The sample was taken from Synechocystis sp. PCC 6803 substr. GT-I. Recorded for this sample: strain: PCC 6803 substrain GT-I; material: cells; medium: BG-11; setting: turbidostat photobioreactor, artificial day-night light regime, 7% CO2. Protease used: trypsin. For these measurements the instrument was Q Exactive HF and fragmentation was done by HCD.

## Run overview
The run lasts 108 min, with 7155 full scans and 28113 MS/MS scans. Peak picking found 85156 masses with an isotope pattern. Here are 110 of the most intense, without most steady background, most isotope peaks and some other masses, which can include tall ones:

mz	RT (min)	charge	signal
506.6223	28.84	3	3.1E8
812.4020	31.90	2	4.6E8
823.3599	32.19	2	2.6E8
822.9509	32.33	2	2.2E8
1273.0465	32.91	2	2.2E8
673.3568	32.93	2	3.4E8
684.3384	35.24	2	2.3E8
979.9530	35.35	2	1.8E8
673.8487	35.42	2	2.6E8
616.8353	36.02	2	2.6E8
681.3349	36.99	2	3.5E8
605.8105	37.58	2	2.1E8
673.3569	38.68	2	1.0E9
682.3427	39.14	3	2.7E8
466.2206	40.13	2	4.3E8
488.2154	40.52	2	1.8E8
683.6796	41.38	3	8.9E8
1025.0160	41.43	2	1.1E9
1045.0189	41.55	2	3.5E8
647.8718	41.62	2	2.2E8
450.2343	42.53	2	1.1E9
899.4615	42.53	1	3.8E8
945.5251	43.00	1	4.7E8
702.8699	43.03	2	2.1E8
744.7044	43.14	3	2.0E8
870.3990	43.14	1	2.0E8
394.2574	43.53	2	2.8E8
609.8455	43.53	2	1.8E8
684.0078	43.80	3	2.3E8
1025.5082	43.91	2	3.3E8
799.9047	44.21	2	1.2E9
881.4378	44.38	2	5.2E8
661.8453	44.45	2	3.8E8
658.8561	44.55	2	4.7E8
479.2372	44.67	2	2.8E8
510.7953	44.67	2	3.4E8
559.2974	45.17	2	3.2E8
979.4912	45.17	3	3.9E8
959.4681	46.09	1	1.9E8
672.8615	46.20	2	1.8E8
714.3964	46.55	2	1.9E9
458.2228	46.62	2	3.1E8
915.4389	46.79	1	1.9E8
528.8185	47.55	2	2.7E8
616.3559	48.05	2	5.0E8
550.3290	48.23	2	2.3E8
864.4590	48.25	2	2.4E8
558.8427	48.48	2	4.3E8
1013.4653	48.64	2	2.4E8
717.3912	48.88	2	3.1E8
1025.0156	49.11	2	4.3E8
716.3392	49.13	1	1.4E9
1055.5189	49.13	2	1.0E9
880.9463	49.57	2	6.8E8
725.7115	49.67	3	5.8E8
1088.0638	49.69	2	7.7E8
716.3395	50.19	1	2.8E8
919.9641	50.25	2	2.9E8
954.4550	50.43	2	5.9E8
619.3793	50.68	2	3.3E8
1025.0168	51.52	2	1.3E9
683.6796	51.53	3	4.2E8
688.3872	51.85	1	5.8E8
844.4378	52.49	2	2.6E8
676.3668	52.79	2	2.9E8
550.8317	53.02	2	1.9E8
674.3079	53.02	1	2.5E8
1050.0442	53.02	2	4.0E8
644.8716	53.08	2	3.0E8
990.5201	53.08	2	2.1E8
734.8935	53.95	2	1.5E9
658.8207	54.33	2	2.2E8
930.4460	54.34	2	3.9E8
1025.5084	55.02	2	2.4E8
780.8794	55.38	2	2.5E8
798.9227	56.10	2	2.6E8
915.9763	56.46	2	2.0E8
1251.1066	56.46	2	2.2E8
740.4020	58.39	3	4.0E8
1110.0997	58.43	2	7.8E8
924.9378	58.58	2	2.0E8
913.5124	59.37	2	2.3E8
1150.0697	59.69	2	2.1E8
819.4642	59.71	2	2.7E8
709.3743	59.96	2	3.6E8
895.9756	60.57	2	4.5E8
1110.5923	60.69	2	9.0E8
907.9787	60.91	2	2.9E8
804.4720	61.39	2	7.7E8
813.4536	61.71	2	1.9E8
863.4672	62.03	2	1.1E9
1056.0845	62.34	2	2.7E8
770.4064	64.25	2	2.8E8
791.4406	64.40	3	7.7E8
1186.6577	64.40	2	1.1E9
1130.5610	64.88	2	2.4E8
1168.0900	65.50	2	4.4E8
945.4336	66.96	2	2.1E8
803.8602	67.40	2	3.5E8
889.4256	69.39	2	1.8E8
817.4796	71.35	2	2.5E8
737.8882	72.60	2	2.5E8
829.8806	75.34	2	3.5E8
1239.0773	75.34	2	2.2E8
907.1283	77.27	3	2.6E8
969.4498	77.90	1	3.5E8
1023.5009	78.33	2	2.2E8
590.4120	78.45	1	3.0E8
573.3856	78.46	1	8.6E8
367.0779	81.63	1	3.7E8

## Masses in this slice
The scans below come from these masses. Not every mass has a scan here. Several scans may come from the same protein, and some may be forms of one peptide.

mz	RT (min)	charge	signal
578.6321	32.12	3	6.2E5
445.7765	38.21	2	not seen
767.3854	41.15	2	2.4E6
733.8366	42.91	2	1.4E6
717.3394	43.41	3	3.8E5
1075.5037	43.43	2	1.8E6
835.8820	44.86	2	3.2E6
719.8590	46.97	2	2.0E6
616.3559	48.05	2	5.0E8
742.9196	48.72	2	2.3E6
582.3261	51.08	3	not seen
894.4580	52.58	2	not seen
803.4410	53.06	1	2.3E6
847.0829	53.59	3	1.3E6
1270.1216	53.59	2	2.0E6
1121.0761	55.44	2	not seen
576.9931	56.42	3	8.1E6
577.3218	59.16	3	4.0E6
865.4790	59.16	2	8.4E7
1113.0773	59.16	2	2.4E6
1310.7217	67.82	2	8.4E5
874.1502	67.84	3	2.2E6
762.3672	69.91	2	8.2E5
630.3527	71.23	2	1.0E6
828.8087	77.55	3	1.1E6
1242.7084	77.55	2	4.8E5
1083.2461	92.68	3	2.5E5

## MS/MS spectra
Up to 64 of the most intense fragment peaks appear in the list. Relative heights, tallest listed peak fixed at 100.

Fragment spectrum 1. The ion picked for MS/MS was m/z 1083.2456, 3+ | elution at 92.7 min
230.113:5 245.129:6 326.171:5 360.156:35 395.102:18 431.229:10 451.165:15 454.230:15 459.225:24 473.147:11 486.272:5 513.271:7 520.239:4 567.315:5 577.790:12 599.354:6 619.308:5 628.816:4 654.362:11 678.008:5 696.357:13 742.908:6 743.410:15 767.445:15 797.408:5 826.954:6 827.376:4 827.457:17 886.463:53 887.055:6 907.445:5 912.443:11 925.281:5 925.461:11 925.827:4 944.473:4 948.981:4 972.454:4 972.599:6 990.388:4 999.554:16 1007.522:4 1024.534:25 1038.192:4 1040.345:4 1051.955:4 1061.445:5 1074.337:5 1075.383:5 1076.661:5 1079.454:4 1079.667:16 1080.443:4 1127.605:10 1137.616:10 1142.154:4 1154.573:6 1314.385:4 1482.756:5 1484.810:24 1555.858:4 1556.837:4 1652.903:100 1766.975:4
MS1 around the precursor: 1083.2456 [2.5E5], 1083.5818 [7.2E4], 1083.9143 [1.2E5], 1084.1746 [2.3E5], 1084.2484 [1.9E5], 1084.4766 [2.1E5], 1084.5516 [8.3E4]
First choice: [Delta:H(2)C(2)]-FADVPLDQLETQVIPAPFIQIPLGVTEDR [fairly high, 90%]
From: Magnesium-chelatase subunit ChlD (chlD, P72772)
Peak identities: 230.113 int. TQ | 245.129 b2 | 326.171 int. PLD | 360.156 b3 | 431.229 a4 | 454.230 int. PLDQ | 459.225 b4 | 486.272 int. PFIQ | 520.239 y4 | 567.315 int. PLDQL | 599.354 int. PFIQI | 619.308 y5 | 654.362 int. PAPFIQ | 696.357 int. PLDQLE | 742.908 y13²⁺ | 826.954 y15²⁺ | 886.463 y8 | 912.443 b8 | 999.554 y9 | 1007.522 b9-H2O | 1127.605 y10 | 1154.573 b10 | 1482.756 b13 | 1484.810 y13 | 1555.858 y14 | 1652.903 y15

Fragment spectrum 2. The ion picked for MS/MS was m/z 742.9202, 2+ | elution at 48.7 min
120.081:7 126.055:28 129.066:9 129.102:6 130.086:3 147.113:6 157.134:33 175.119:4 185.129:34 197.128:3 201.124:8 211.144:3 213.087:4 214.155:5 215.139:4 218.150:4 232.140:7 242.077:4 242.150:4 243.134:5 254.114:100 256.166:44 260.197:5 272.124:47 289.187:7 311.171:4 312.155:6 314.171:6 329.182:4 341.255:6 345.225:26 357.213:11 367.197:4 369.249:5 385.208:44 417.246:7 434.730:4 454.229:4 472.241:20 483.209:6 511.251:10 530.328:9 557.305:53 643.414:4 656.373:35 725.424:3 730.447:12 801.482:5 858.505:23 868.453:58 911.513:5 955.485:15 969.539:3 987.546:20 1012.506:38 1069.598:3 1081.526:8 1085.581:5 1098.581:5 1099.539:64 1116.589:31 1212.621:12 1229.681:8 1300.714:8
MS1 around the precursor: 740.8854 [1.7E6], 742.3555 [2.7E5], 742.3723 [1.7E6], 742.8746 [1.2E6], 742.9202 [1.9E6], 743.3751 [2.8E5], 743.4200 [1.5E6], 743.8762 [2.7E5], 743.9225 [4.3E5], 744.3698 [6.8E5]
First choice: AIAIEEGASILQAAK [high, 99%]
From: Hydrogenase subunit (hoxU, P74022)
Peak identities: 129.102 y1-H2O | 130.086 y1-NH3 | 147.113 y1 | 157.134 a2 | 185.129 b2 | 201.124 y2-NH3 | 218.150 y2 | 256.166 b3 | 289.187 y3 | 314.171 int. AIE | 329.182 int. GASI | 341.255 a4 | 357.213 y7-NH3²⁺ | 369.249 b4 | 417.246 y4 | 530.328 y5 | 643.414 y6 | 730.447 y7 | 801.482 y8 | 858.505 y9 | 969.539 y10-H2O | 987.546 y10 | 1098.581 y11-H2O | 1116.589 y11 | 1229.681 y12 | 1300.714 y13

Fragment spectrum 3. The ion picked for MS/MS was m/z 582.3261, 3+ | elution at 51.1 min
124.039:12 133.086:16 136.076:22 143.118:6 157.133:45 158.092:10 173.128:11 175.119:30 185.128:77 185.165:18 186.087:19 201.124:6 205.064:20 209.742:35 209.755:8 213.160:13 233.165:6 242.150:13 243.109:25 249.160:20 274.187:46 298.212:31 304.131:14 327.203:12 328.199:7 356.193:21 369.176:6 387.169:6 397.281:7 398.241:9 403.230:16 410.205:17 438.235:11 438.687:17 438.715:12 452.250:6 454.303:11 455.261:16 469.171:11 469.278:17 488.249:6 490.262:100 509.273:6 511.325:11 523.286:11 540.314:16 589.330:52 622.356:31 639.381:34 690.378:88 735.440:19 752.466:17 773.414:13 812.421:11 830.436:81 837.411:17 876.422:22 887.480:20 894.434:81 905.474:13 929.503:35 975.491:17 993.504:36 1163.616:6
First choice: IALVNAGIVGM[Oxidation]TVSEVR [high, 99%]
From: Nitrogen regulatory protein P-II (glnB, Q55247)
Peak identities: 157.133 a2 | 158.092 y1-NH3 | 173.128 int. TV-CO | 175.119 y1 | 185.128 b2 | 185.165 int. LV-CO | 186.087 int. NA | 201.124 int. TV | 205.064 int. GM[Oxidation] | 213.160 int. LV | 242.150 int. AGI | 243.109 int. NAG | 274.187 y2 | 298.212 b3 | 304.131 int. VGM[Oxidation] | 327.203 int. LVN | 356.193 int. NAGI | 397.281 b4 | 398.241 int. ALVN | 403.230 y3 | 410.205 y7-H2O²⁺ | 438.715 y8-H2O²⁺ | 488.249 y9-H2O²⁺ | 490.262 y4 | 511.325 b5 | 589.330 y5 | 622.356 b7-NH3 | 639.381 b7 | 690.378 y6 | 735.440 b8-NH3 | 752.466 b8 | 773.414 y7-CH4SO | 830.436 y8-CH4SO | 837.411 y7 | 876.422 y8-H2O | 894.434 y8 | 929.503 y9-CH4SO | 975.491 y9-H2O | 993.504 y9 | 1163.616 y11

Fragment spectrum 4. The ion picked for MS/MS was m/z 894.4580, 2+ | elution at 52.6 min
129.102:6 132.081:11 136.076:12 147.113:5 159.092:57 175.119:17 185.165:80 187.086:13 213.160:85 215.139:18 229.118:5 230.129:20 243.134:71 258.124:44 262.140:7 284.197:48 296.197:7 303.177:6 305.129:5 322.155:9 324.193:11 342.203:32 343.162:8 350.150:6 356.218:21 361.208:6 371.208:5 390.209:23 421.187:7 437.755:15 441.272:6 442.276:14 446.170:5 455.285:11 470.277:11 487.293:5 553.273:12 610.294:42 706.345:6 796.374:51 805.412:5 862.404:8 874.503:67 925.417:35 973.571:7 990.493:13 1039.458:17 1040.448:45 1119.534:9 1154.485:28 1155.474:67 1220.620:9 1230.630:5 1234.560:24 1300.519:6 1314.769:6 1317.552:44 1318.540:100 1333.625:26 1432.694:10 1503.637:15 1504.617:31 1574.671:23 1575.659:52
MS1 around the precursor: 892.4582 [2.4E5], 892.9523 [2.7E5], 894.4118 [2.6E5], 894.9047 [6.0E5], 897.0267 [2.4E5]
First choice: IEIVVDEGQVDMVVDK [high, 99%]
From: Nitrogen regulatory protein P-II (glnB, Q55247)
Peak identities: 129.102 y1-H2O | 147.113 y1 | 215.139 a2 | 243.134 b2 | 262.140 y2 | 356.218 b3 | 361.208 y3 | 455.285 b4 | 706.345 y6 | 805.412 y7 | 990.493 y9 | 1119.534 y10 | 1234.560 y11 | 1333.625 y12 | 1432.694 y13

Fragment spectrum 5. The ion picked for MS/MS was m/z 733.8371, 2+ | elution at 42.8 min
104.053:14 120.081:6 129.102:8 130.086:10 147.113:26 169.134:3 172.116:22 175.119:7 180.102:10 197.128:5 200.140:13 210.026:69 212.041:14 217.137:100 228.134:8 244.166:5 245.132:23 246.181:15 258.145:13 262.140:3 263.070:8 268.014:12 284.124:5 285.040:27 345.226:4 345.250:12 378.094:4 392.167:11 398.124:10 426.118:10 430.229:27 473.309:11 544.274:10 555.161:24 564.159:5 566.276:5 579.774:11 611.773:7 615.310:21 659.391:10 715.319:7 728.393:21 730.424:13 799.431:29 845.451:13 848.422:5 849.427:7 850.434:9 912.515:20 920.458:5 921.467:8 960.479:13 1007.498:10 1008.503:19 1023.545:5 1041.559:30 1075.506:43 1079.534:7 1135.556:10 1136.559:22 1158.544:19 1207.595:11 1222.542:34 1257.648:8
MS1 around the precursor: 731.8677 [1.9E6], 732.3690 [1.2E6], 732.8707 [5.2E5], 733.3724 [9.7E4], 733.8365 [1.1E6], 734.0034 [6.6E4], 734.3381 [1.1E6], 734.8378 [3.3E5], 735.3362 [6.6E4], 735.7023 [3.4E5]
First choice: MIM[Oxidation]DDDAWQVVK [high, 99%]
From: Transcription termination/antitermination protein NusG (nusG, P36265)
Peak identities: 104.053 immonium M | 129.102 y1-H2O | 130.086 y1-NH3 | 147.113 y1 | 217.137 a2 | 245.132 b2 | 246.181 y2 | 345.250 y3 | 378.094 int. M[Oxidation]DD | 392.167 b3 | 473.309 y4 | 579.774 y10-CH4SO²⁺ | 611.773 y10²⁺ | 659.391 y5 | 730.424 y6 | 845.451 y7 | 960.479 y8 | 1075.506 y9 | 1158.544 y10-CH4SO | 1222.542 y10

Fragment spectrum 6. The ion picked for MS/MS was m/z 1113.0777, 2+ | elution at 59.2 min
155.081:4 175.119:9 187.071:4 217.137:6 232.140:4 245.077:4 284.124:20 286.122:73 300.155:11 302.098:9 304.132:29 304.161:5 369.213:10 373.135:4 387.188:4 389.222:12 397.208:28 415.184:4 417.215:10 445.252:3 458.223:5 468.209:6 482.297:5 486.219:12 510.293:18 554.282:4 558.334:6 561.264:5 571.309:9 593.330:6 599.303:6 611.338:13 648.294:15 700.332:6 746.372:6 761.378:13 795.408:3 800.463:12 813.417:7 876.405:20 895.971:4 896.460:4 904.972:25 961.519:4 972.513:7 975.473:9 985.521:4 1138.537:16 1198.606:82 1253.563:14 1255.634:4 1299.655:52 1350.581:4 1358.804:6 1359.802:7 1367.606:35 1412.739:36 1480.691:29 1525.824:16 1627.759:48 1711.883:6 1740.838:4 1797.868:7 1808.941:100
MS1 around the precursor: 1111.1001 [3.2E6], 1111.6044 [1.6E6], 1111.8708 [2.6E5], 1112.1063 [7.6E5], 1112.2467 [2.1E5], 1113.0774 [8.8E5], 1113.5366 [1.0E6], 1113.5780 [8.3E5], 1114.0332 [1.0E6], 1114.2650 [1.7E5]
First choice: ATMIPGEIITPEGDIELNVGR [high, 99%]
From: Urease subunit beta (ureB, P74386)
Peak identities: 155.081 b2-H2O | 175.119 y1 | 187.071 int. GE | 232.140 y2 | 284.124 int. PGE | 286.122 b3-H2O | 300.155 int. GEI | 302.098 int. EGD | 304.132 b3 | 389.222 a4 | 397.208 int. IPGE | 415.184 int. EGDI | 417.215 b4 | 445.252 y4 | 510.293 int. PGEII | 558.334 y5 | 611.338 int. PGEIIT | 700.332 b7 | 795.408 b8-H2O | 800.463 y7 | 813.417 b8 | 895.971 y17-H2O²⁺ | 896.460 y17-NH3²⁺ | 904.972 y17²⁺ | 961.519 y18²⁺ | 972.513 y9 | 1198.606 y11 | 1299.655 y12 | 1412.739 y13 | 1525.824 y14 | 1711.883 y16 | 1808.941 y17

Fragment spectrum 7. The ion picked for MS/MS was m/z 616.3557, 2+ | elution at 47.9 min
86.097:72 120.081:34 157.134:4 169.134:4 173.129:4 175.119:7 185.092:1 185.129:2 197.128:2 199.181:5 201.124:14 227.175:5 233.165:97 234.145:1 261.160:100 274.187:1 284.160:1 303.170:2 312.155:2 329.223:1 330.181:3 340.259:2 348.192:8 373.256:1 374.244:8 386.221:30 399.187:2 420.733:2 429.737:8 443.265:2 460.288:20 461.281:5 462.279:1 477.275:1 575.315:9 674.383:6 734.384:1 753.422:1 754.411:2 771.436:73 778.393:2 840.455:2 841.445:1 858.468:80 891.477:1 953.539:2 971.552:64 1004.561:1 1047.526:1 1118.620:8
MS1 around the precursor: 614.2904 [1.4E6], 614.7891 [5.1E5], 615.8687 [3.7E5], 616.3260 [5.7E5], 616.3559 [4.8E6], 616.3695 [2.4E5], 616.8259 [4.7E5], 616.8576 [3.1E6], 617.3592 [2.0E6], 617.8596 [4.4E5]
First choice: IFISPVDSVVR [high, 99%]
From: Nitrogen regulatory protein P-II (glnB, Q55247)
Peak identities: 86.097 immonium L/I | 120.081 immonium F | 169.134 int. PV-CO | 173.129 int. IS-CO | 175.119 y1 | 185.092 int. SP | 197.128 int. PV | 201.124 int. IS | 233.165 a2 | 261.160 b2 | 274.187 y2 | 284.160 int. SPV | 312.155 int. PVD | 330.181 int. FIS-H2O | 348.192 int. FIS | 373.256 y3 | 374.244 b3 | 386.221 y7²⁺ | 399.187 int. SPVD | 420.733 y8-H2O²⁺ | 429.737 y8²⁺ | 443.265 b4-H2O | 460.288 y4 | 477.275 y9-H2O²⁺ | 575.315 y5 | 674.383 y6 | 753.422 y7-H2O | 754.411 b7-H2O | 771.436 y7 | 840.455 y8-H2O | 841.445 b8-H2O | 858.468 y8 | 953.539 y9-H2O | 971.552 y9 | 1118.620 y10

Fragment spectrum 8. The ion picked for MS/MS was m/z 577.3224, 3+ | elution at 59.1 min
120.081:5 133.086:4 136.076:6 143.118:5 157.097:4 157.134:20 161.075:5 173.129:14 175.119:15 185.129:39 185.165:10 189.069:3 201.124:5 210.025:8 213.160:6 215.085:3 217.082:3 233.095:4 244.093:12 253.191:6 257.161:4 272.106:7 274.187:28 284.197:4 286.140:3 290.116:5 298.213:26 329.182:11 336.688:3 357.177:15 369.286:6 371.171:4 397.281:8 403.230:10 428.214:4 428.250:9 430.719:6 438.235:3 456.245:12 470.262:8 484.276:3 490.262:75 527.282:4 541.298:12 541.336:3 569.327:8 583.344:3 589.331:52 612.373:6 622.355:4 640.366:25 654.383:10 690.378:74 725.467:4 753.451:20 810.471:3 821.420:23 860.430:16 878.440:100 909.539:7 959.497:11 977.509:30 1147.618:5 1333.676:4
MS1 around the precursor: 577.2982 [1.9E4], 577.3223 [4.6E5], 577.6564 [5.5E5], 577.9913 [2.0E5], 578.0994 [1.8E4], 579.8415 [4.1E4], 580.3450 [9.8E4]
Compared with scan 3, this peptide measures about 15.01 Da lighter. Recurring here: scan 3's b3, b4, y1, y2, y3, y4, y5 and y6.
First choice: IALVN[Deamidated]AGIVGMTVSEVR [fairly high, 95%]
From: Nitrogen regulatory protein P-II (glnB, Q55247)
Peak identities: 157.097 int. VG | 157.134 a2 | 161.075 int. GM-CO | 173.129 int. TV-CO | 175.119 y1 | 185.129 b2 | 185.165 int. LV-CO | 189.069 int. GM | 201.124 int. TV | 213.160 int. LV | 215.085 int. MT-H2O | 217.082 int. SE | 233.095 int. MT | 244.093 int. N[Deamidated]AG | 257.161 y2-NH3 | 272.106 int. GMT-H2O | 274.187 y2 | 284.197 int. ALV | 286.140 int. VN[Deamidated]A | 290.116 int. GMT | 298.213 b3 | 336.688 y6-H2O²⁺ | 357.177 int. N[Deamidated]AGI | 369.286 a4 | 397.281 b4 | 403.230 y3 | 430.719 y8-H2O²⁺ | 490.262 y4 | 583.344 b6 | 589.331 y5 | 612.373 a7 | 622.355 b7-H2O | 640.366 b7 | 690.378 y6 | 753.451 b8 | 821.420 y7 | 860.430 y8-H2O | 878.440 y8 | 909.539 b10 | 959.497 y9-H2O | 977.509 y9 | 1147.618 y11 | 1333.676 y13

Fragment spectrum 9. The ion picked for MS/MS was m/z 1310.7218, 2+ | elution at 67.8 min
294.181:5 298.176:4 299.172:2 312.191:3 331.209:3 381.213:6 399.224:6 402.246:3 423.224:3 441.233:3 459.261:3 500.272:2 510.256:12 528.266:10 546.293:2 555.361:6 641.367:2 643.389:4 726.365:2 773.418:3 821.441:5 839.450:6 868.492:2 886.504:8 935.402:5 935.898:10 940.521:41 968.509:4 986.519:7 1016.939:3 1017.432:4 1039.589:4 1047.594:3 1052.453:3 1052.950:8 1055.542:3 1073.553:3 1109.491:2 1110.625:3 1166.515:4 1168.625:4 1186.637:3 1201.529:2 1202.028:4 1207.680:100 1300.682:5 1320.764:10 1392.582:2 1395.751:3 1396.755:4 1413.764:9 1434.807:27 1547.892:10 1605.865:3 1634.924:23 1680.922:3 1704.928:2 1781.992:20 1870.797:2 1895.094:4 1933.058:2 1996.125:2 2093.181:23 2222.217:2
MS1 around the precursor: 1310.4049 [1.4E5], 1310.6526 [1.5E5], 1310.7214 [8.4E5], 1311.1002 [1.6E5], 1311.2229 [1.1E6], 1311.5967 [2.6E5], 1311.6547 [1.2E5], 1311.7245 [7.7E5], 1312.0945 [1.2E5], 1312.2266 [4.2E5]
First choice: SPLTEPTLFSINIPAVPAEQIAGVR [high, 99%]
From: 5'-nucleotidase SurE (surE, P74709)
Peak identities: 294.181 int. PLT-H2O | 298.176 b3 | 312.191 int. PLT | 331.209 y3 | 381.213 b4-H2O | 399.224 b4 | 402.246 y4 | 441.233 int. PLTE | 459.261 int. PTLF | 500.272 a5 | 510.256 b5-H2O | 528.266 b5 | 546.293 int. PTLFS | 643.389 y6 | 726.365 b7 | 821.441 b8-H2O | 839.450 b8 | 940.521 y9 | 968.509 b9-H2O | 986.519 b9 | 1039.589 y10 | 1055.542 b10-H2O | 1073.553 b10 | 1110.625 y11 | 1168.625 b11-H2O | 1186.637 b11 | 1207.680 y12 | 1300.682 b12 | 1320.764 y13 | 1395.751 b13-H2O | 1396.755 b13-H2O iso1 | 1413.764 b13 | 1434.807 y14 | 1547.892 y15 | 1634.924 y16 | 1680.922 b16 | 1781.992 y17 | 1996.125 y19 | 2093.181 y20 | 2222.217 y21

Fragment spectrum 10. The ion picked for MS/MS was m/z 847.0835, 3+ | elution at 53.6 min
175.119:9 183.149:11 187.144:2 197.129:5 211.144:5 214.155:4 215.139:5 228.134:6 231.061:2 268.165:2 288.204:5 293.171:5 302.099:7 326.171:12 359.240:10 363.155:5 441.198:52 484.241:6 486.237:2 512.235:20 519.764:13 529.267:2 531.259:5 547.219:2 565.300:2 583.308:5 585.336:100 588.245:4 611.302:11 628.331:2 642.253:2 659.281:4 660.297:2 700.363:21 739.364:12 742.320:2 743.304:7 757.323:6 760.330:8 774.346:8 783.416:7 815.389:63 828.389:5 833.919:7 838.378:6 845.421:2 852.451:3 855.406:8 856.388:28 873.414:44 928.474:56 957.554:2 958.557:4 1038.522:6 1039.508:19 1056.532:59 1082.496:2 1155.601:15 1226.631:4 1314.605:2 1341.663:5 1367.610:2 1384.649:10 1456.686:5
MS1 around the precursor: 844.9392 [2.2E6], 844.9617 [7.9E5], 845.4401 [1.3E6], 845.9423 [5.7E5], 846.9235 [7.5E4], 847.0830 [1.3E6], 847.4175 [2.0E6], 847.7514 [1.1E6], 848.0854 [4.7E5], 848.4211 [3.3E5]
First choice: ITANMENVPIDDAVQIDDPEALR [high, 99%]
From: cysteine synthase (cysM, P72662)
Peak identities: 175.119 y1 | 183.149 int. PI-CO | 187.144 a2 | 197.129 b2-H2O | 211.144 int. PI | 215.139 b2 | 228.134 int. VQ | 231.061 int. DD | 268.165 b3-H2O | 288.204 y2 | 293.171 y5²⁺ | 302.099 int. DDA | 326.171 int. PID | 359.240 y3 | 441.198 int. PIDD | 512.235 int. PIDDA | 519.764 y9-H2O²⁺ | 531.259 b5 | 585.336 y5 | 611.302 int. PIDDAV | 660.297 b6 | 700.363 y6 | 757.323 b7-NH3 | 774.346 b7 | 815.389 y7 | 833.919 y15²⁺ | 845.421 a8 | 855.406 b8-H2O | 856.388 b8-NH3 | 873.414 b8 | 928.474 y8 | 1038.522 y9-H2O | 1039.508 y9-NH3 | 1056.532 y9 | 1155.601 y10 | 1226.631 y11 | 1341.663 y12 | 1367.610 b13-NH3 | 1384.649 b13 | 1456.686 y13

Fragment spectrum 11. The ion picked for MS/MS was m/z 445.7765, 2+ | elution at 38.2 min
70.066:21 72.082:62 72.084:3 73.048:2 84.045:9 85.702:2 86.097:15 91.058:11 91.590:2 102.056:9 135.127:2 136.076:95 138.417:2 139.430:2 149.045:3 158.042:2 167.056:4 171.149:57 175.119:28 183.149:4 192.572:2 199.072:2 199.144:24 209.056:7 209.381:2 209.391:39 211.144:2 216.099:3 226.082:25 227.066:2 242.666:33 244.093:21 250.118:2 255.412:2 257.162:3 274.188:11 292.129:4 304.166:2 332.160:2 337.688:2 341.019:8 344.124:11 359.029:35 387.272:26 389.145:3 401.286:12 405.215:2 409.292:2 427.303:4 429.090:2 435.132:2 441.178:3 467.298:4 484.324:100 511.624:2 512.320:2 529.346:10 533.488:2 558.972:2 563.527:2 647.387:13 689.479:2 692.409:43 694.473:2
First choice: VVYQLLR [fairly high, 90%]
From: cysteine synthase (cysM, P72662)
Peak identities: 72.082 immonium V | 84.045 immonium Q-NH3 | 86.097 immonium L/I | 136.076 immonium Y | 171.149 a2 | 175.119 y1 | 199.144 b2 | 292.129 int. YQ | 401.286 y3 | 405.215 int. YQL | 512.320 y4-NH3 | 529.346 y4 | 692.409 y5

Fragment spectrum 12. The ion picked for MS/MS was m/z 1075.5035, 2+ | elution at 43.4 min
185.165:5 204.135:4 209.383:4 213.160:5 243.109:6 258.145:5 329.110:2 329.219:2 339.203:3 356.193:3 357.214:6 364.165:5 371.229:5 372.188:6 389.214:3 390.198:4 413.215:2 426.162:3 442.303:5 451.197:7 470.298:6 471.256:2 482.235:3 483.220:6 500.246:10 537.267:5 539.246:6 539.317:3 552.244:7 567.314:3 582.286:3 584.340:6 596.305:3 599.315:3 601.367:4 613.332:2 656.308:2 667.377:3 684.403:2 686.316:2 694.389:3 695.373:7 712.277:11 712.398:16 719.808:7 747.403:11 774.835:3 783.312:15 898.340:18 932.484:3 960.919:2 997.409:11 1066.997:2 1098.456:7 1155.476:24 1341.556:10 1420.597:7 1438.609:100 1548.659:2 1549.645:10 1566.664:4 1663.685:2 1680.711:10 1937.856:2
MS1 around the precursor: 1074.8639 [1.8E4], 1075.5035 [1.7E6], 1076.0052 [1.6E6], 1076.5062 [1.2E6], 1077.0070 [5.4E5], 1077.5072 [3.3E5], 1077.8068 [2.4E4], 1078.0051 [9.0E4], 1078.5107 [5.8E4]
First choice: IVSGLNQPWGTVDAC[Carbamidomethyl]TSC[Carbamidomethyl]GK [high, 99%]
From: Hydrogenase subunit (hoxU, P74022)
Peak identities: 185.165 a2 | 204.135 y2 | 213.160 b2 | 243.109 int. NQ | 258.145 int. SGL | 329.219 a4 | 339.203 b4-H2O | 356.193 int. LNQ | 357.214 b4 | 364.165 y3 | 372.188 int. SGLN | 413.215 int. GLNQ | 442.303 a5 | 451.197 y4 | 470.298 b5 | 552.244 y5 | 567.314 b6-NH3 | 584.340 b6 | 656.308 int. PWGTVD | 684.403 a7 | 694.389 b7-H2O | 695.373 b7-NH3 | 712.277 y6 | 712.398 b7 | 719.808 y13²⁺ | 774.835 y14-H2O²⁺ | 783.312 y7 | 898.340 y8 | 960.919 y18-NH3²⁺ | 997.409 y9 | 1066.997 precursor-NH3²⁺ | 1098.456 y10 | 1155.476 y11 | 1341.556 y12 | 1420.597 y13-H2O | 1438.609 y13 | 1548.659 y14-H2O | 1549.645 y14-NH3 | 1566.664 y14 | 1663.685 y15-NH3 | 1680.711 y15 | 1937.856 y18

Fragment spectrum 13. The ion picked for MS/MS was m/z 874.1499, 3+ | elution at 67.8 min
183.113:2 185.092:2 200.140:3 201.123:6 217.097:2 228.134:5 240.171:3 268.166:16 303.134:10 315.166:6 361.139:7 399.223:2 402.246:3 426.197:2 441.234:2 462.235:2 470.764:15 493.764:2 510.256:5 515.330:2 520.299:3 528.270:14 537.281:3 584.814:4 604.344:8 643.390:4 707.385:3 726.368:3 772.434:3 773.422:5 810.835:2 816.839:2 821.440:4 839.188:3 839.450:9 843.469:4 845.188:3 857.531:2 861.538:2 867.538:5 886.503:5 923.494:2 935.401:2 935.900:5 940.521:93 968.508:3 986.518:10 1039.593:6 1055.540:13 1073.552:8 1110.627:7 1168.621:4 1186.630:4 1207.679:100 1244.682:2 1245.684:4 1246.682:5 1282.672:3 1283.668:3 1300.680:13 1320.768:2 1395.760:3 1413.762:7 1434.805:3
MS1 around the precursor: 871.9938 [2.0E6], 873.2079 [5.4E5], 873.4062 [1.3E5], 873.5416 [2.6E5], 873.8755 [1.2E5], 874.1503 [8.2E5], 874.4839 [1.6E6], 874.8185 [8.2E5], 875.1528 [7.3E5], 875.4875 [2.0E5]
Same neutral mass as scan 9, in a different charge state and at about the same time. The peaks in common include that scan's y4, y6, y9, y10, y11, y12, y13 and y14.
First choice: SPLTEPTLFSINIPAVPAEQIAGVR [high, 98%]
From: 5'-nucleotidase SurE (surE, P74709)
Peak identities: 183.113 int. SI-H2O | 185.092 b2 | 200.140 int. IN-CO | 201.123 int. SI | 228.134 int. IN | 268.166 int. PAV | 315.166 int. SIN | 399.223 b4 | 402.246 y4 | 426.197 int. PAEQ | 441.234 int. PLTE | 462.235 int. FSIN | 470.764 y9²⁺ | 510.256 b5-H2O | 515.330 y5 | 520.299 y10²⁺ | 528.270 b5 | 604.344 y12²⁺ | 643.390 y6 | 726.368 b7 | 772.434 y7 | 821.440 b8-H2O | 839.450 b8 | 843.469 y8 | 923.494 y9-NH3 | 940.521 y9 | 968.508 b9-H2O | 986.518 b9 | 1039.593 y10 | 1055.540 b10-H2O | 1073.552 b10 | 1110.627 y11 | 1168.621 b11-H2O | 1186.630 b11 | 1207.679 y12 | 1282.672 b12-H2O | 1283.668 b12-H2O iso1 | 1300.680 b12 | 1320.768 y13 | 1395.760 b13-H2O | 1413.762 b13 | 1434.805 y14

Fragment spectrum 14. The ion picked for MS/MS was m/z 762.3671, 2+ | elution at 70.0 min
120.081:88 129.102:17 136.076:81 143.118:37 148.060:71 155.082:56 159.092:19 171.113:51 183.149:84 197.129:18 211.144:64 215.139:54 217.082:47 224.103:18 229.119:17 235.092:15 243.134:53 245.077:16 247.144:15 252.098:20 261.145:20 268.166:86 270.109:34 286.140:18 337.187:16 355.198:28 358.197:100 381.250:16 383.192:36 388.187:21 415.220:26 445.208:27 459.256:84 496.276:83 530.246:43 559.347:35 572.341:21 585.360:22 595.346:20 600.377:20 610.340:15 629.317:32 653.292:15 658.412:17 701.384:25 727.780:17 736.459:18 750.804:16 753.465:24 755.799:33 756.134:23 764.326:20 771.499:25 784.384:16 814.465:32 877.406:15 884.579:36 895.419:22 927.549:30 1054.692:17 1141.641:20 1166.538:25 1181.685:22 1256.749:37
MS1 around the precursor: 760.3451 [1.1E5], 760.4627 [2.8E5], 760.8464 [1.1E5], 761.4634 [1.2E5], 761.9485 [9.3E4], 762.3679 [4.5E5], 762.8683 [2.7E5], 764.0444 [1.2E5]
First choice: EIYGFN[Deamidated]GLVN[Deamidated]GPLE [fairly high, 95%]
From: Urease subunit beta (ureB, P74386)
Peak identities: 120.081 immonium F | 136.076 immonium Y | 148.060 y1 | 215.139 a2 | 243.134 b2 | 261.145 y2 | 268.166 int. GPL | 270.109 int. N[Deamidated]GP | 286.140 int. N[Deamidated]GL | 358.197 y3 | 383.192 int. N[Deamidated]GPL | 388.187 b3-H2O | 415.220 y4 | 445.208 b4-H2O | 530.246 y5 | 629.317 y6 | 764.326 b7-H2O | 877.406 b8-H2O | 895.419 b8 | 1166.538 b11

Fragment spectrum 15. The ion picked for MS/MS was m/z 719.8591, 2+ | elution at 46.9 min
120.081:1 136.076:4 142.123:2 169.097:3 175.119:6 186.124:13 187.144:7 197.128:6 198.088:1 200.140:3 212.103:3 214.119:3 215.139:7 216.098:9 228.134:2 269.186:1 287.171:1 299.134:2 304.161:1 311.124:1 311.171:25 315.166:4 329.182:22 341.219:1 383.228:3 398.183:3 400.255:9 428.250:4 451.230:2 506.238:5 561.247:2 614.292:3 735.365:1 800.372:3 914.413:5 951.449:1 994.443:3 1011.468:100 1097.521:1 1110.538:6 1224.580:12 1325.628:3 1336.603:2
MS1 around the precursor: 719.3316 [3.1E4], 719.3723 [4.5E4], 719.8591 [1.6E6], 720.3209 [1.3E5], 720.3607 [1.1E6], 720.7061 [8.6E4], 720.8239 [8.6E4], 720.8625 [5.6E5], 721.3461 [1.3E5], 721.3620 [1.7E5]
First choice: ITNVPNWYFER [high, 99%]
From: Uncharacterized protein sll0944 (sll0944, P77971)
Peak identities: 120.081 immonium F | 136.076 immonium Y | 175.119 y1 | 186.124 int. NV-CO | 187.144 a2 | 197.128 b2-H2O | 198.088 int. TN-H2O | 212.103 int. PN | 214.119 int. NV | 215.139 b2 | 216.098 int. TN | 304.161 y2 | 311.171 b3-H2O | 315.166 int. TNV | 329.182 b3 | 398.183 int. PNW | 400.255 a4 | 428.250 b4 | 451.230 y3 | 506.238 y7²⁺ | 561.247 int. PNWY | 614.292 y4 | 800.372 y5 | 914.413 y6 | 994.443 y7-NH3 | 1011.468 y7 | 1110.538 y8 | 1224.580 y9 | 1325.628 y10

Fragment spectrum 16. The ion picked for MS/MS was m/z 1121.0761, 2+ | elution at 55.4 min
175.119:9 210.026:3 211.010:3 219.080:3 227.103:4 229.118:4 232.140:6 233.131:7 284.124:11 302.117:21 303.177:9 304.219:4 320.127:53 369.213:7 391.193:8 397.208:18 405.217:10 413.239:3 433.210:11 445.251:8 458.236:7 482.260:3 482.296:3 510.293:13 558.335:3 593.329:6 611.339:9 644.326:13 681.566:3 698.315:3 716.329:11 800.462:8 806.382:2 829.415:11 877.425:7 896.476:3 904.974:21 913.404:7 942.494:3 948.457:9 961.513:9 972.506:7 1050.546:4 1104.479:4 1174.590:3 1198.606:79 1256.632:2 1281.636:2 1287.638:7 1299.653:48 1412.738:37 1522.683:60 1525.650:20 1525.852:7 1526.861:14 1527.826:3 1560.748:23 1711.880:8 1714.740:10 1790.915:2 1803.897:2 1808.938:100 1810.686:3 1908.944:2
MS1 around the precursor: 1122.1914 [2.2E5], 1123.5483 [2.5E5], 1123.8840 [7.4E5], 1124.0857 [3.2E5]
Compared with scan 6, the neutral mass is about 16.00 Da heavier. Shared peaks include scan 6's y9, y11, y12, y13, y16, y17, y17²⁺ and y18²⁺. Moved by the same mass: scan 6's b3 to 320.127, b4 to 433.210, b7 to 716.329, b8 to 829.415.
First choice: ATM[Oxidation]IPGEIITPEGDIELNVGR [high, 99%]
From: Urease subunit beta (ureB, P74386)
Peak identities: 175.119 y1 | 227.103 int. PE | 229.118 int. DI | 232.140 y2 | 284.124 int. PGE | 302.117 b3-H2O | 320.127 b3 | 369.213 b4-CH4SO | 397.208 int. IPGE | 405.217 a4 | 413.239 int. GEII | 433.210 b4 | 445.251 y4 | 510.293 int. PGEII | 558.335 y5 | 611.339 int. PGEIIT | 698.315 b7-H2O | 716.329 b7 | 800.462 y7 | 829.415 b8 | 904.974 y17²⁺ | 942.494 b9 | 961.513 y18²⁺ | 972.506 y9 | 1198.606 y11 | 1281.636 y12-H2O | 1299.653 y12 | 1412.738 y13 | 1711.880 y16 | 1790.915 y17-H2O | 1808.938 y17

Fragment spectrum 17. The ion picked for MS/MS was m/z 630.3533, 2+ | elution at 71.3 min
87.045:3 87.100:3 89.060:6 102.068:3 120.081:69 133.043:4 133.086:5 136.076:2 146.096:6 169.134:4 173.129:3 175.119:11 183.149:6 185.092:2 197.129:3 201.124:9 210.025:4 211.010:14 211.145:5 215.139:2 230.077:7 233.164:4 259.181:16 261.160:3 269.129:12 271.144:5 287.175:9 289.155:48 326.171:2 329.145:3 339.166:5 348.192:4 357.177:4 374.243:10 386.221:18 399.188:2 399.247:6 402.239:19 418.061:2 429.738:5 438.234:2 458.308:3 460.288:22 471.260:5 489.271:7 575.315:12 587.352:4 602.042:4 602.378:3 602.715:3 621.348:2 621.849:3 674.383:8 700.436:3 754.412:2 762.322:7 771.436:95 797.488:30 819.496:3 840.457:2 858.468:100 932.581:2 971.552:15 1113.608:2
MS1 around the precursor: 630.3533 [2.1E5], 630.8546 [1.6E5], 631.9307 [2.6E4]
Compared with scan 7, this peptide measures about 28.00 Da heavier. Recurring here: scan 7's y4, y5, y6, y7, y7²⁺, y8, y8²⁺ and y9. Moved by the same mass: scan 7's b2 to 289.155, b3 to 402.239.
First choice: [Formyl]-IFISPVDSVVR [fairly high, 85%] or something unlisted [very low, 15%]
From: Nitrogen regulatory protein P-II (glnB, Q55247)
Peak identities: 120.081 immonium F | 169.134 int. PV-CO | 173.129 int. IS-CO | 175.119 y1 | 185.092 int. SP | 197.129 int. PV | 201.124 int. IS | 261.160 a2 | 271.144 b2-H2O | 289.155 b2 | 348.192 int. FIS | 374.243 a3 | 386.221 y7²⁺ | 399.188 int. SPVD | 402.239 b3 | 429.738 y8²⁺ | 460.288 y4 | 471.260 b4-H2O | 489.271 b4 | 575.315 y5 | 621.348 precursor-H2O²⁺ | 621.849 precursor-H2O²⁺ iso1 | 674.383 y6 | 754.412 y7-NH3 | 771.436 y7 | 840.457 y8-H2O | 858.468 y8 | 971.552 y9

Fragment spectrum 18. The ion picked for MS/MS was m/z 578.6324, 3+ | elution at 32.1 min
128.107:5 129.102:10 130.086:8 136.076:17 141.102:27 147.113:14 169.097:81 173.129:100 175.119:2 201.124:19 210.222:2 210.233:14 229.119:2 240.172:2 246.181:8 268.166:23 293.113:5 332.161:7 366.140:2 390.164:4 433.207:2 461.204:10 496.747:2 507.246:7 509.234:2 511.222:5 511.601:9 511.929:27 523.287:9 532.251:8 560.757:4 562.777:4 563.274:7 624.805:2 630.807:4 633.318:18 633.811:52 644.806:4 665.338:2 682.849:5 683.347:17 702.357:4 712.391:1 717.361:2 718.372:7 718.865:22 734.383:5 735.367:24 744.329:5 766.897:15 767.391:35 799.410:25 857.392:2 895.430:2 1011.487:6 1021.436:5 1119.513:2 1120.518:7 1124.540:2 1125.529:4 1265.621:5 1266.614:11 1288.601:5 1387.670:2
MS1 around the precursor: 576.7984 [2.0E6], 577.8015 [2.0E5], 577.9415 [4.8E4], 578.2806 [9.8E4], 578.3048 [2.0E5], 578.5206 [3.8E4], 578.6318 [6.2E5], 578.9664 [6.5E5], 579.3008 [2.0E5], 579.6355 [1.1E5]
First choice: TVPAVPYRDPN[Deamidated]NYVK [fairly high, 90%]
From: cysteine synthase (cysM, P72662)
Peak identities: 129.102 y1-H2O | 130.086 y1-NH3 | 136.076 immonium Y | 141.102 int. PA-CO | 147.113 y1 | 169.097 int. PA | 173.129 a2 | 201.124 b2 | 246.181 y2 | 268.166 int. VPA | 511.929 y13³⁺ | 523.287 y4 | 532.251 int. PYRD | 624.805 y10-H2O²⁺ | 633.811 y10²⁺ | 683.347 y11²⁺ | 718.865 y12²⁺ | 735.367 y6 | 744.329 int. PYRDPN[Deamidated] | 767.391 y13²⁺ | 1266.614 y10

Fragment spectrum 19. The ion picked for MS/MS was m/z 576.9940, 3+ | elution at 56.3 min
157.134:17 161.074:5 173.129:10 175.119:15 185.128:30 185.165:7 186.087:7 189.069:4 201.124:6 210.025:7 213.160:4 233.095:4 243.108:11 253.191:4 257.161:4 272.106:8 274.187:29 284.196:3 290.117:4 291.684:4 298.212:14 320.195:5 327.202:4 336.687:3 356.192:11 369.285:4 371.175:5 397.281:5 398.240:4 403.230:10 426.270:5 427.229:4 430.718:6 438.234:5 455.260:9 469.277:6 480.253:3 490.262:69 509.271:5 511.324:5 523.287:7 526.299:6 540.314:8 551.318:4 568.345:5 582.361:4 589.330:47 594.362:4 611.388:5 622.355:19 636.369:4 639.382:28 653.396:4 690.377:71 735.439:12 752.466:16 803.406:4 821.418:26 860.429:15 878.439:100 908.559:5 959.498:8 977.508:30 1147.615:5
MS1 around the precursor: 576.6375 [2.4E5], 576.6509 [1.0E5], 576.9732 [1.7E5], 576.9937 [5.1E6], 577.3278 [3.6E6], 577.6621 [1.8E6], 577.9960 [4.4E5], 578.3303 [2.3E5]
Compared with scan 8, this peptide measures about 0.99 Da lighter. The peaks in common include scan 8's y3, y4, y5, y6, y7, y8, y9 and y11. Shifted by that mass: scan 8's b6 to 582.361, b7 to 639.382, b8 to 752.466, b10 to 908.559.
First choice: IALVNAGIVGMTVSEVR [high, 99%]
From: Nitrogen regulatory protein P-II (glnB, Q55247)
Peak identities: 157.134 a2 | 161.074 int. GM-CO | 173.129 int. TV-CO | 175.119 y1 | 185.128 b2 | 185.165 int. LV-CO | 186.087 int. NA | 189.069 int. GM | 201.124 int. TV | 213.160 int. LV | 233.095 int. MT | 243.108 int. NAG | 257.161 y2-NH3 | 272.106 int. GMT-H2O | 274.187 y2 | 284.196 int. ALV | 290.117 int. GMT | 298.212 b3 | 327.202 int. LVN | 336.687 y6-H2O²⁺ | 356.192 int. NAGI | 369.285 a4 | 397.281 b4 | 398.240 int. ALVN | 403.230 y3 | 430.718 y8-H2O²⁺ | 480.253 y9-H2O²⁺ | 490.262 y4 | 511.324 b5 | 582.361 b6 | 589.330 y5 | 611.388 a7 | 622.355 b7-NH3 | 639.382 b7 | 690.377 y6 | 735.439 b8-NH3 | 752.466 b8 | 803.406 y7-H2O | 821.418 y7 | 860.429 y8-H2O | 878.439 y8 | 908.559 b10 | 959.498 y9-H2O | 977.508 y9 | 1147.615 y11

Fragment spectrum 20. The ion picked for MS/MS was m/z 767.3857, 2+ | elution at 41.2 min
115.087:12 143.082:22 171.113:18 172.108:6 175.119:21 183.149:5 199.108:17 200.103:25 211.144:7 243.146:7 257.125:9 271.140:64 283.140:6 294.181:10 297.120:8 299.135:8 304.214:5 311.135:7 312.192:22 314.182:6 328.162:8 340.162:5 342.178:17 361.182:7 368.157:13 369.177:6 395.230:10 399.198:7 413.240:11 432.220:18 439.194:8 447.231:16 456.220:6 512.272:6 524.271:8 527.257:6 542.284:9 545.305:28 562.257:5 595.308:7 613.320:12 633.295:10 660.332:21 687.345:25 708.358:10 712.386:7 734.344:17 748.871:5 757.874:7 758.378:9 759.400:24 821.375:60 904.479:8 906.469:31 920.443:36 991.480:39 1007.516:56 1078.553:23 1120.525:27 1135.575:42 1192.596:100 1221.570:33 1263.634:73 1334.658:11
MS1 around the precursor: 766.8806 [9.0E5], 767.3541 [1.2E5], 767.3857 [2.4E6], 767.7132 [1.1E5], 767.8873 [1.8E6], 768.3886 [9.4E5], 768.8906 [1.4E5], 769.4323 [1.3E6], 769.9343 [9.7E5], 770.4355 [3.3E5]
First choice: AAQAGGATFVDIAADR [high, 99%]
From: Ycf23 protein (ycf23, P73066)
Peak identities: 115.087 a2 | 143.082 b2 | 172.108 int. AQ-CO | 175.119 y1 | 200.103 int. AQ | 243.146 a3 | 257.125 int. QAG | 271.140 b3 | 314.182 a4 | 328.162 int. AQAG | 342.178 b4 | 361.182 y3 | 399.198 b5 | 432.220 y4 | 439.194 b6-NH3 | 456.220 b6 | 527.257 b7 | 545.305 y5 | 660.332 y6 | 687.345 y14-H2O²⁺ | 758.378 precursor-H2O²⁺ | 759.400 y7 | 906.469 y8 | 1007.516 y9 | 1078.553 y10 | 1135.575 y11 | 1192.596 y12 | 1263.634 y13

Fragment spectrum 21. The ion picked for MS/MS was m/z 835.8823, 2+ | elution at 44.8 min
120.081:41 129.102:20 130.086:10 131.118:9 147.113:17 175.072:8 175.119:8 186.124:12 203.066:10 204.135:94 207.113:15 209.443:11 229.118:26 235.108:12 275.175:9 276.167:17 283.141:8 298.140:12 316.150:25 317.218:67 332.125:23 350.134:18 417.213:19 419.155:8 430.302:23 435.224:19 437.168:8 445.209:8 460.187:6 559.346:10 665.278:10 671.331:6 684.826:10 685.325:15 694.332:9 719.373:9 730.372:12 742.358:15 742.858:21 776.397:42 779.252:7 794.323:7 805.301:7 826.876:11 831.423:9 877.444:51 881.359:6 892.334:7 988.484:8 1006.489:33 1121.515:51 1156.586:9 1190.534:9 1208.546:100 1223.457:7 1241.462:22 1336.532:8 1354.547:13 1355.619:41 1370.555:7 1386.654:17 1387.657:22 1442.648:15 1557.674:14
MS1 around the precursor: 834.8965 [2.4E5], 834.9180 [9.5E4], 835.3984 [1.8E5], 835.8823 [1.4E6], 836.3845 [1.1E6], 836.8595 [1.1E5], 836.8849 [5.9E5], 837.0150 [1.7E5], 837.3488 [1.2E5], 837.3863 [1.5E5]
First choice: LN[Deamidated]SFSDETGC[Carbamidomethyl]EILGK [high, 98%]
From: cysteine synthase (cysM, P72662)
Peak identities: 120.081 immonium F | 129.102 y1-H2O | 130.086 y1-NH3 | 147.113 y1 | 175.072 int. N[Deamidated]S-CO | 186.124 y2-H2O | 203.066 int. N[Deamidated]S | 204.135 y2 | 207.113 int. SF-CO | 229.118 b2 | 235.108 int. SF | 298.140 b3-H2O | 316.150 b3 | 317.218 y3 | 332.125 int. N[Deamidated]SF-H2O | 350.134 int. N[Deamidated]SF | 430.302 y4 | 437.168 int. N[Deamidated]SFS | 445.209 b4-H2O | 460.187 int. GC[Carbamidomethyl]EI | 559.346 y5 | 665.278 b6 | 719.373 y6 | 776.397 y7 | 794.323 b7 | 826.876 precursor-H2O²⁺ | 877.444 y8 | 988.484 y9-H2O | 1006.489 y9 | 1121.515 y10 | 1190.534 y11-H2O | 1208.546 y11 | 1223.457 b11-H2O | 1241.462 b11 | 1336.532 b12-H2O | 1354.547 b12 | 1355.619 y12 | 1442.648 y13 | 1557.674 y14

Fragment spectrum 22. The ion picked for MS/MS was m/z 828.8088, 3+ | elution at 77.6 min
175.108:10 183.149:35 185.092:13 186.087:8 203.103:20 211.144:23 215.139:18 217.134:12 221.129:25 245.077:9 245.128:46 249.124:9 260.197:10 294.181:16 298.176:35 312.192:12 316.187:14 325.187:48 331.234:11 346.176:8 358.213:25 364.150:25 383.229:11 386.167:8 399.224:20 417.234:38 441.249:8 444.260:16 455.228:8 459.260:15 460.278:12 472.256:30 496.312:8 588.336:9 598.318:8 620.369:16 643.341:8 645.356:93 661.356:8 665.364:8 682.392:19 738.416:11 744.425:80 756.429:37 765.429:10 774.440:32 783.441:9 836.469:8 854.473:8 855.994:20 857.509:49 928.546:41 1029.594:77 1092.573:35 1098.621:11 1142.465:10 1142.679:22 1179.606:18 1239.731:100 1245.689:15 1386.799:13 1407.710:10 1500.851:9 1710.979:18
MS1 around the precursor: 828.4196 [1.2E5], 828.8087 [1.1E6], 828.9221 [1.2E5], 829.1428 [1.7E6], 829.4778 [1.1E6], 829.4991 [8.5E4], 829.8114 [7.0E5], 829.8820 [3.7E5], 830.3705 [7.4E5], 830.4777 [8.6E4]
First choice: TTLTPFIPLNFPITAIVGQEAIK [high, 99%]
From: Magnesium-chelatase subunit ChlD (chlD, P72772)
Peak identities: 175.108 a2 | 183.149 int. IP-CO | 185.092 b2-H2O | 186.087 int. GQ | 203.103 b2 | 211.144 int. IP | 215.139 int. TL | 217.134 int. PF-CO | 245.128 int. PF | 260.197 y2 | 294.181 int. LTP-H2O | 298.176 b3-H2O | 312.192 int. LTP | 316.187 b3 | 325.187 int. PLN | 331.234 y3 | 346.176 int. TPF | 358.213 int. PFI | 383.229 int. PITA | 386.167 int. GQEA | 399.224 b4-H2O | 417.234 b4 | 459.260 int. LTPF | 460.278 y4 | 472.256 int. PLNF | 496.312 int. PITAI | 588.336 y5 | 620.369 y12²⁺ | 643.341 b6-H2O | 645.356 y6 | 661.356 b6 | 682.392 int. PFIPLN | 744.425 y7 | 756.429 b7-H2O | 774.440 b7 | 855.994 y16²⁺ | 857.509 y8 | 928.546 y9 | 1029.594 y10 | 1098.621 b10 | 1142.679 y11 | 1239.731 y12 | 1245.689 b11 | 1386.799 y13 | 1500.851 y14 | 1710.979 y16

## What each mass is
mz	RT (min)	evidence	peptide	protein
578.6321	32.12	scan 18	TVPAVPYRDPN[Deamidated]NYVK	cysM
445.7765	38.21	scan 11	VVYQLLR	cysM
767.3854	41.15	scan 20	AAQAGGATFVDIAADR	ycf23
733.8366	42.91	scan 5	MIM[Oxidation]DDDAWQVVK	nusG
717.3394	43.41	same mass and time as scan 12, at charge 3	IVSGLNQPWGTVDAC[Carbamidomethyl]TSC[Carbamidomethyl]GK	hoxU
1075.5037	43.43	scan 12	IVSGLNQPWGTVDAC[Carbamidomethyl]TSC[Carbamidomethyl]GK	hoxU
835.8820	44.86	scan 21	LN[Deamidated]SFSDETGC[Carbamidomethyl]EILGK	cysM
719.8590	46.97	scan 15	ITNVPNWYFER	sll0944
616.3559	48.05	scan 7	IFISPVDSVVR	glnB
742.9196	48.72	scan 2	AIAIEEGASILQAAK	hoxU
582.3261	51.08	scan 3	IALVNAGIVGM[Oxidation]TVSEVR	glnB
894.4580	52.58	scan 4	IEIVVDEGQVDMVVDK	glnB
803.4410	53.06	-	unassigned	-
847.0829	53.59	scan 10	ITANMENVPIDDAVQIDDPEALR	cysM
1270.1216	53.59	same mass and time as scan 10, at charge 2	ITANMENVPIDDAVQIDDPEALR	cysM
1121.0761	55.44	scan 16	ATM[Oxidation]IPGEIITPEGDIELNVGR	ureB
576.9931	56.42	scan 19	IALVNAGIVGMTVSEVR	glnB
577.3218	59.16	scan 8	IALVN[Deamidated]AGIVGMTVSEVR	glnB
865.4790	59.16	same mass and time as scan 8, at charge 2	IALVN[Deamidated]AGIVGMTVSEVR	glnB
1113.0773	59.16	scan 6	ATMIPGEIITPEGDIELNVGR	ureB
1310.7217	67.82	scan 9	SPLTEPTLFSINIPAVPAEQIAGVR	surE
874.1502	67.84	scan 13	SPLTEPTLFSINIPAVPAEQIAGVR	surE
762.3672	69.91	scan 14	EIYGFN[Deamidated]GLVN[Deamidated]GPLE	ureB
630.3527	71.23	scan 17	[Formyl]-IFISPVDSVVR	glnB
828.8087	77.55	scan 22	TTLTPFIPLNFPITAIVGQEAIK	chlD
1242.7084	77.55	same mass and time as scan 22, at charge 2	TTLTPFIPLNFPITAIVGQEAIK	chlD
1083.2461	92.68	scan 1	[Delta:H(2)C(2)]-FADVPLDQLETQVIPAPFIQIPLGVTEDR	chlD

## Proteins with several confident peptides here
- Scans 1 and 22: 2 peptides of Magnesium-chelatase subunit ChlD (chlD, P72772). These scans cover residues 2-24 and 89-117 of its 676 residues.
- Scans 2 and 12: 2 peptides of Hydrogenase subunit (hoxU, P74022). These scans cover residues 12-26 and 178-197 of its 238 residues.
- Scans 3, 4, 7, 8, 17 and 19: 3 peptides of Nitrogen regulatory protein P-II (glnB, Q55247). These scans cover residues 18-34, 61-76 and 91-101 of its 112 residues.
- Scans 6, 14 and 16: 2 peptides of Urease subunit beta (ureB, P74386). These scans cover residues 2-22 and 92-105 of its 105 residues.
- Scans 10, 11, 18 and 21: 4 peptides of cysteine synthase (cysM, P72662). These scans cover residues 19-33, 115-129 and 236-265 of its 325 residues.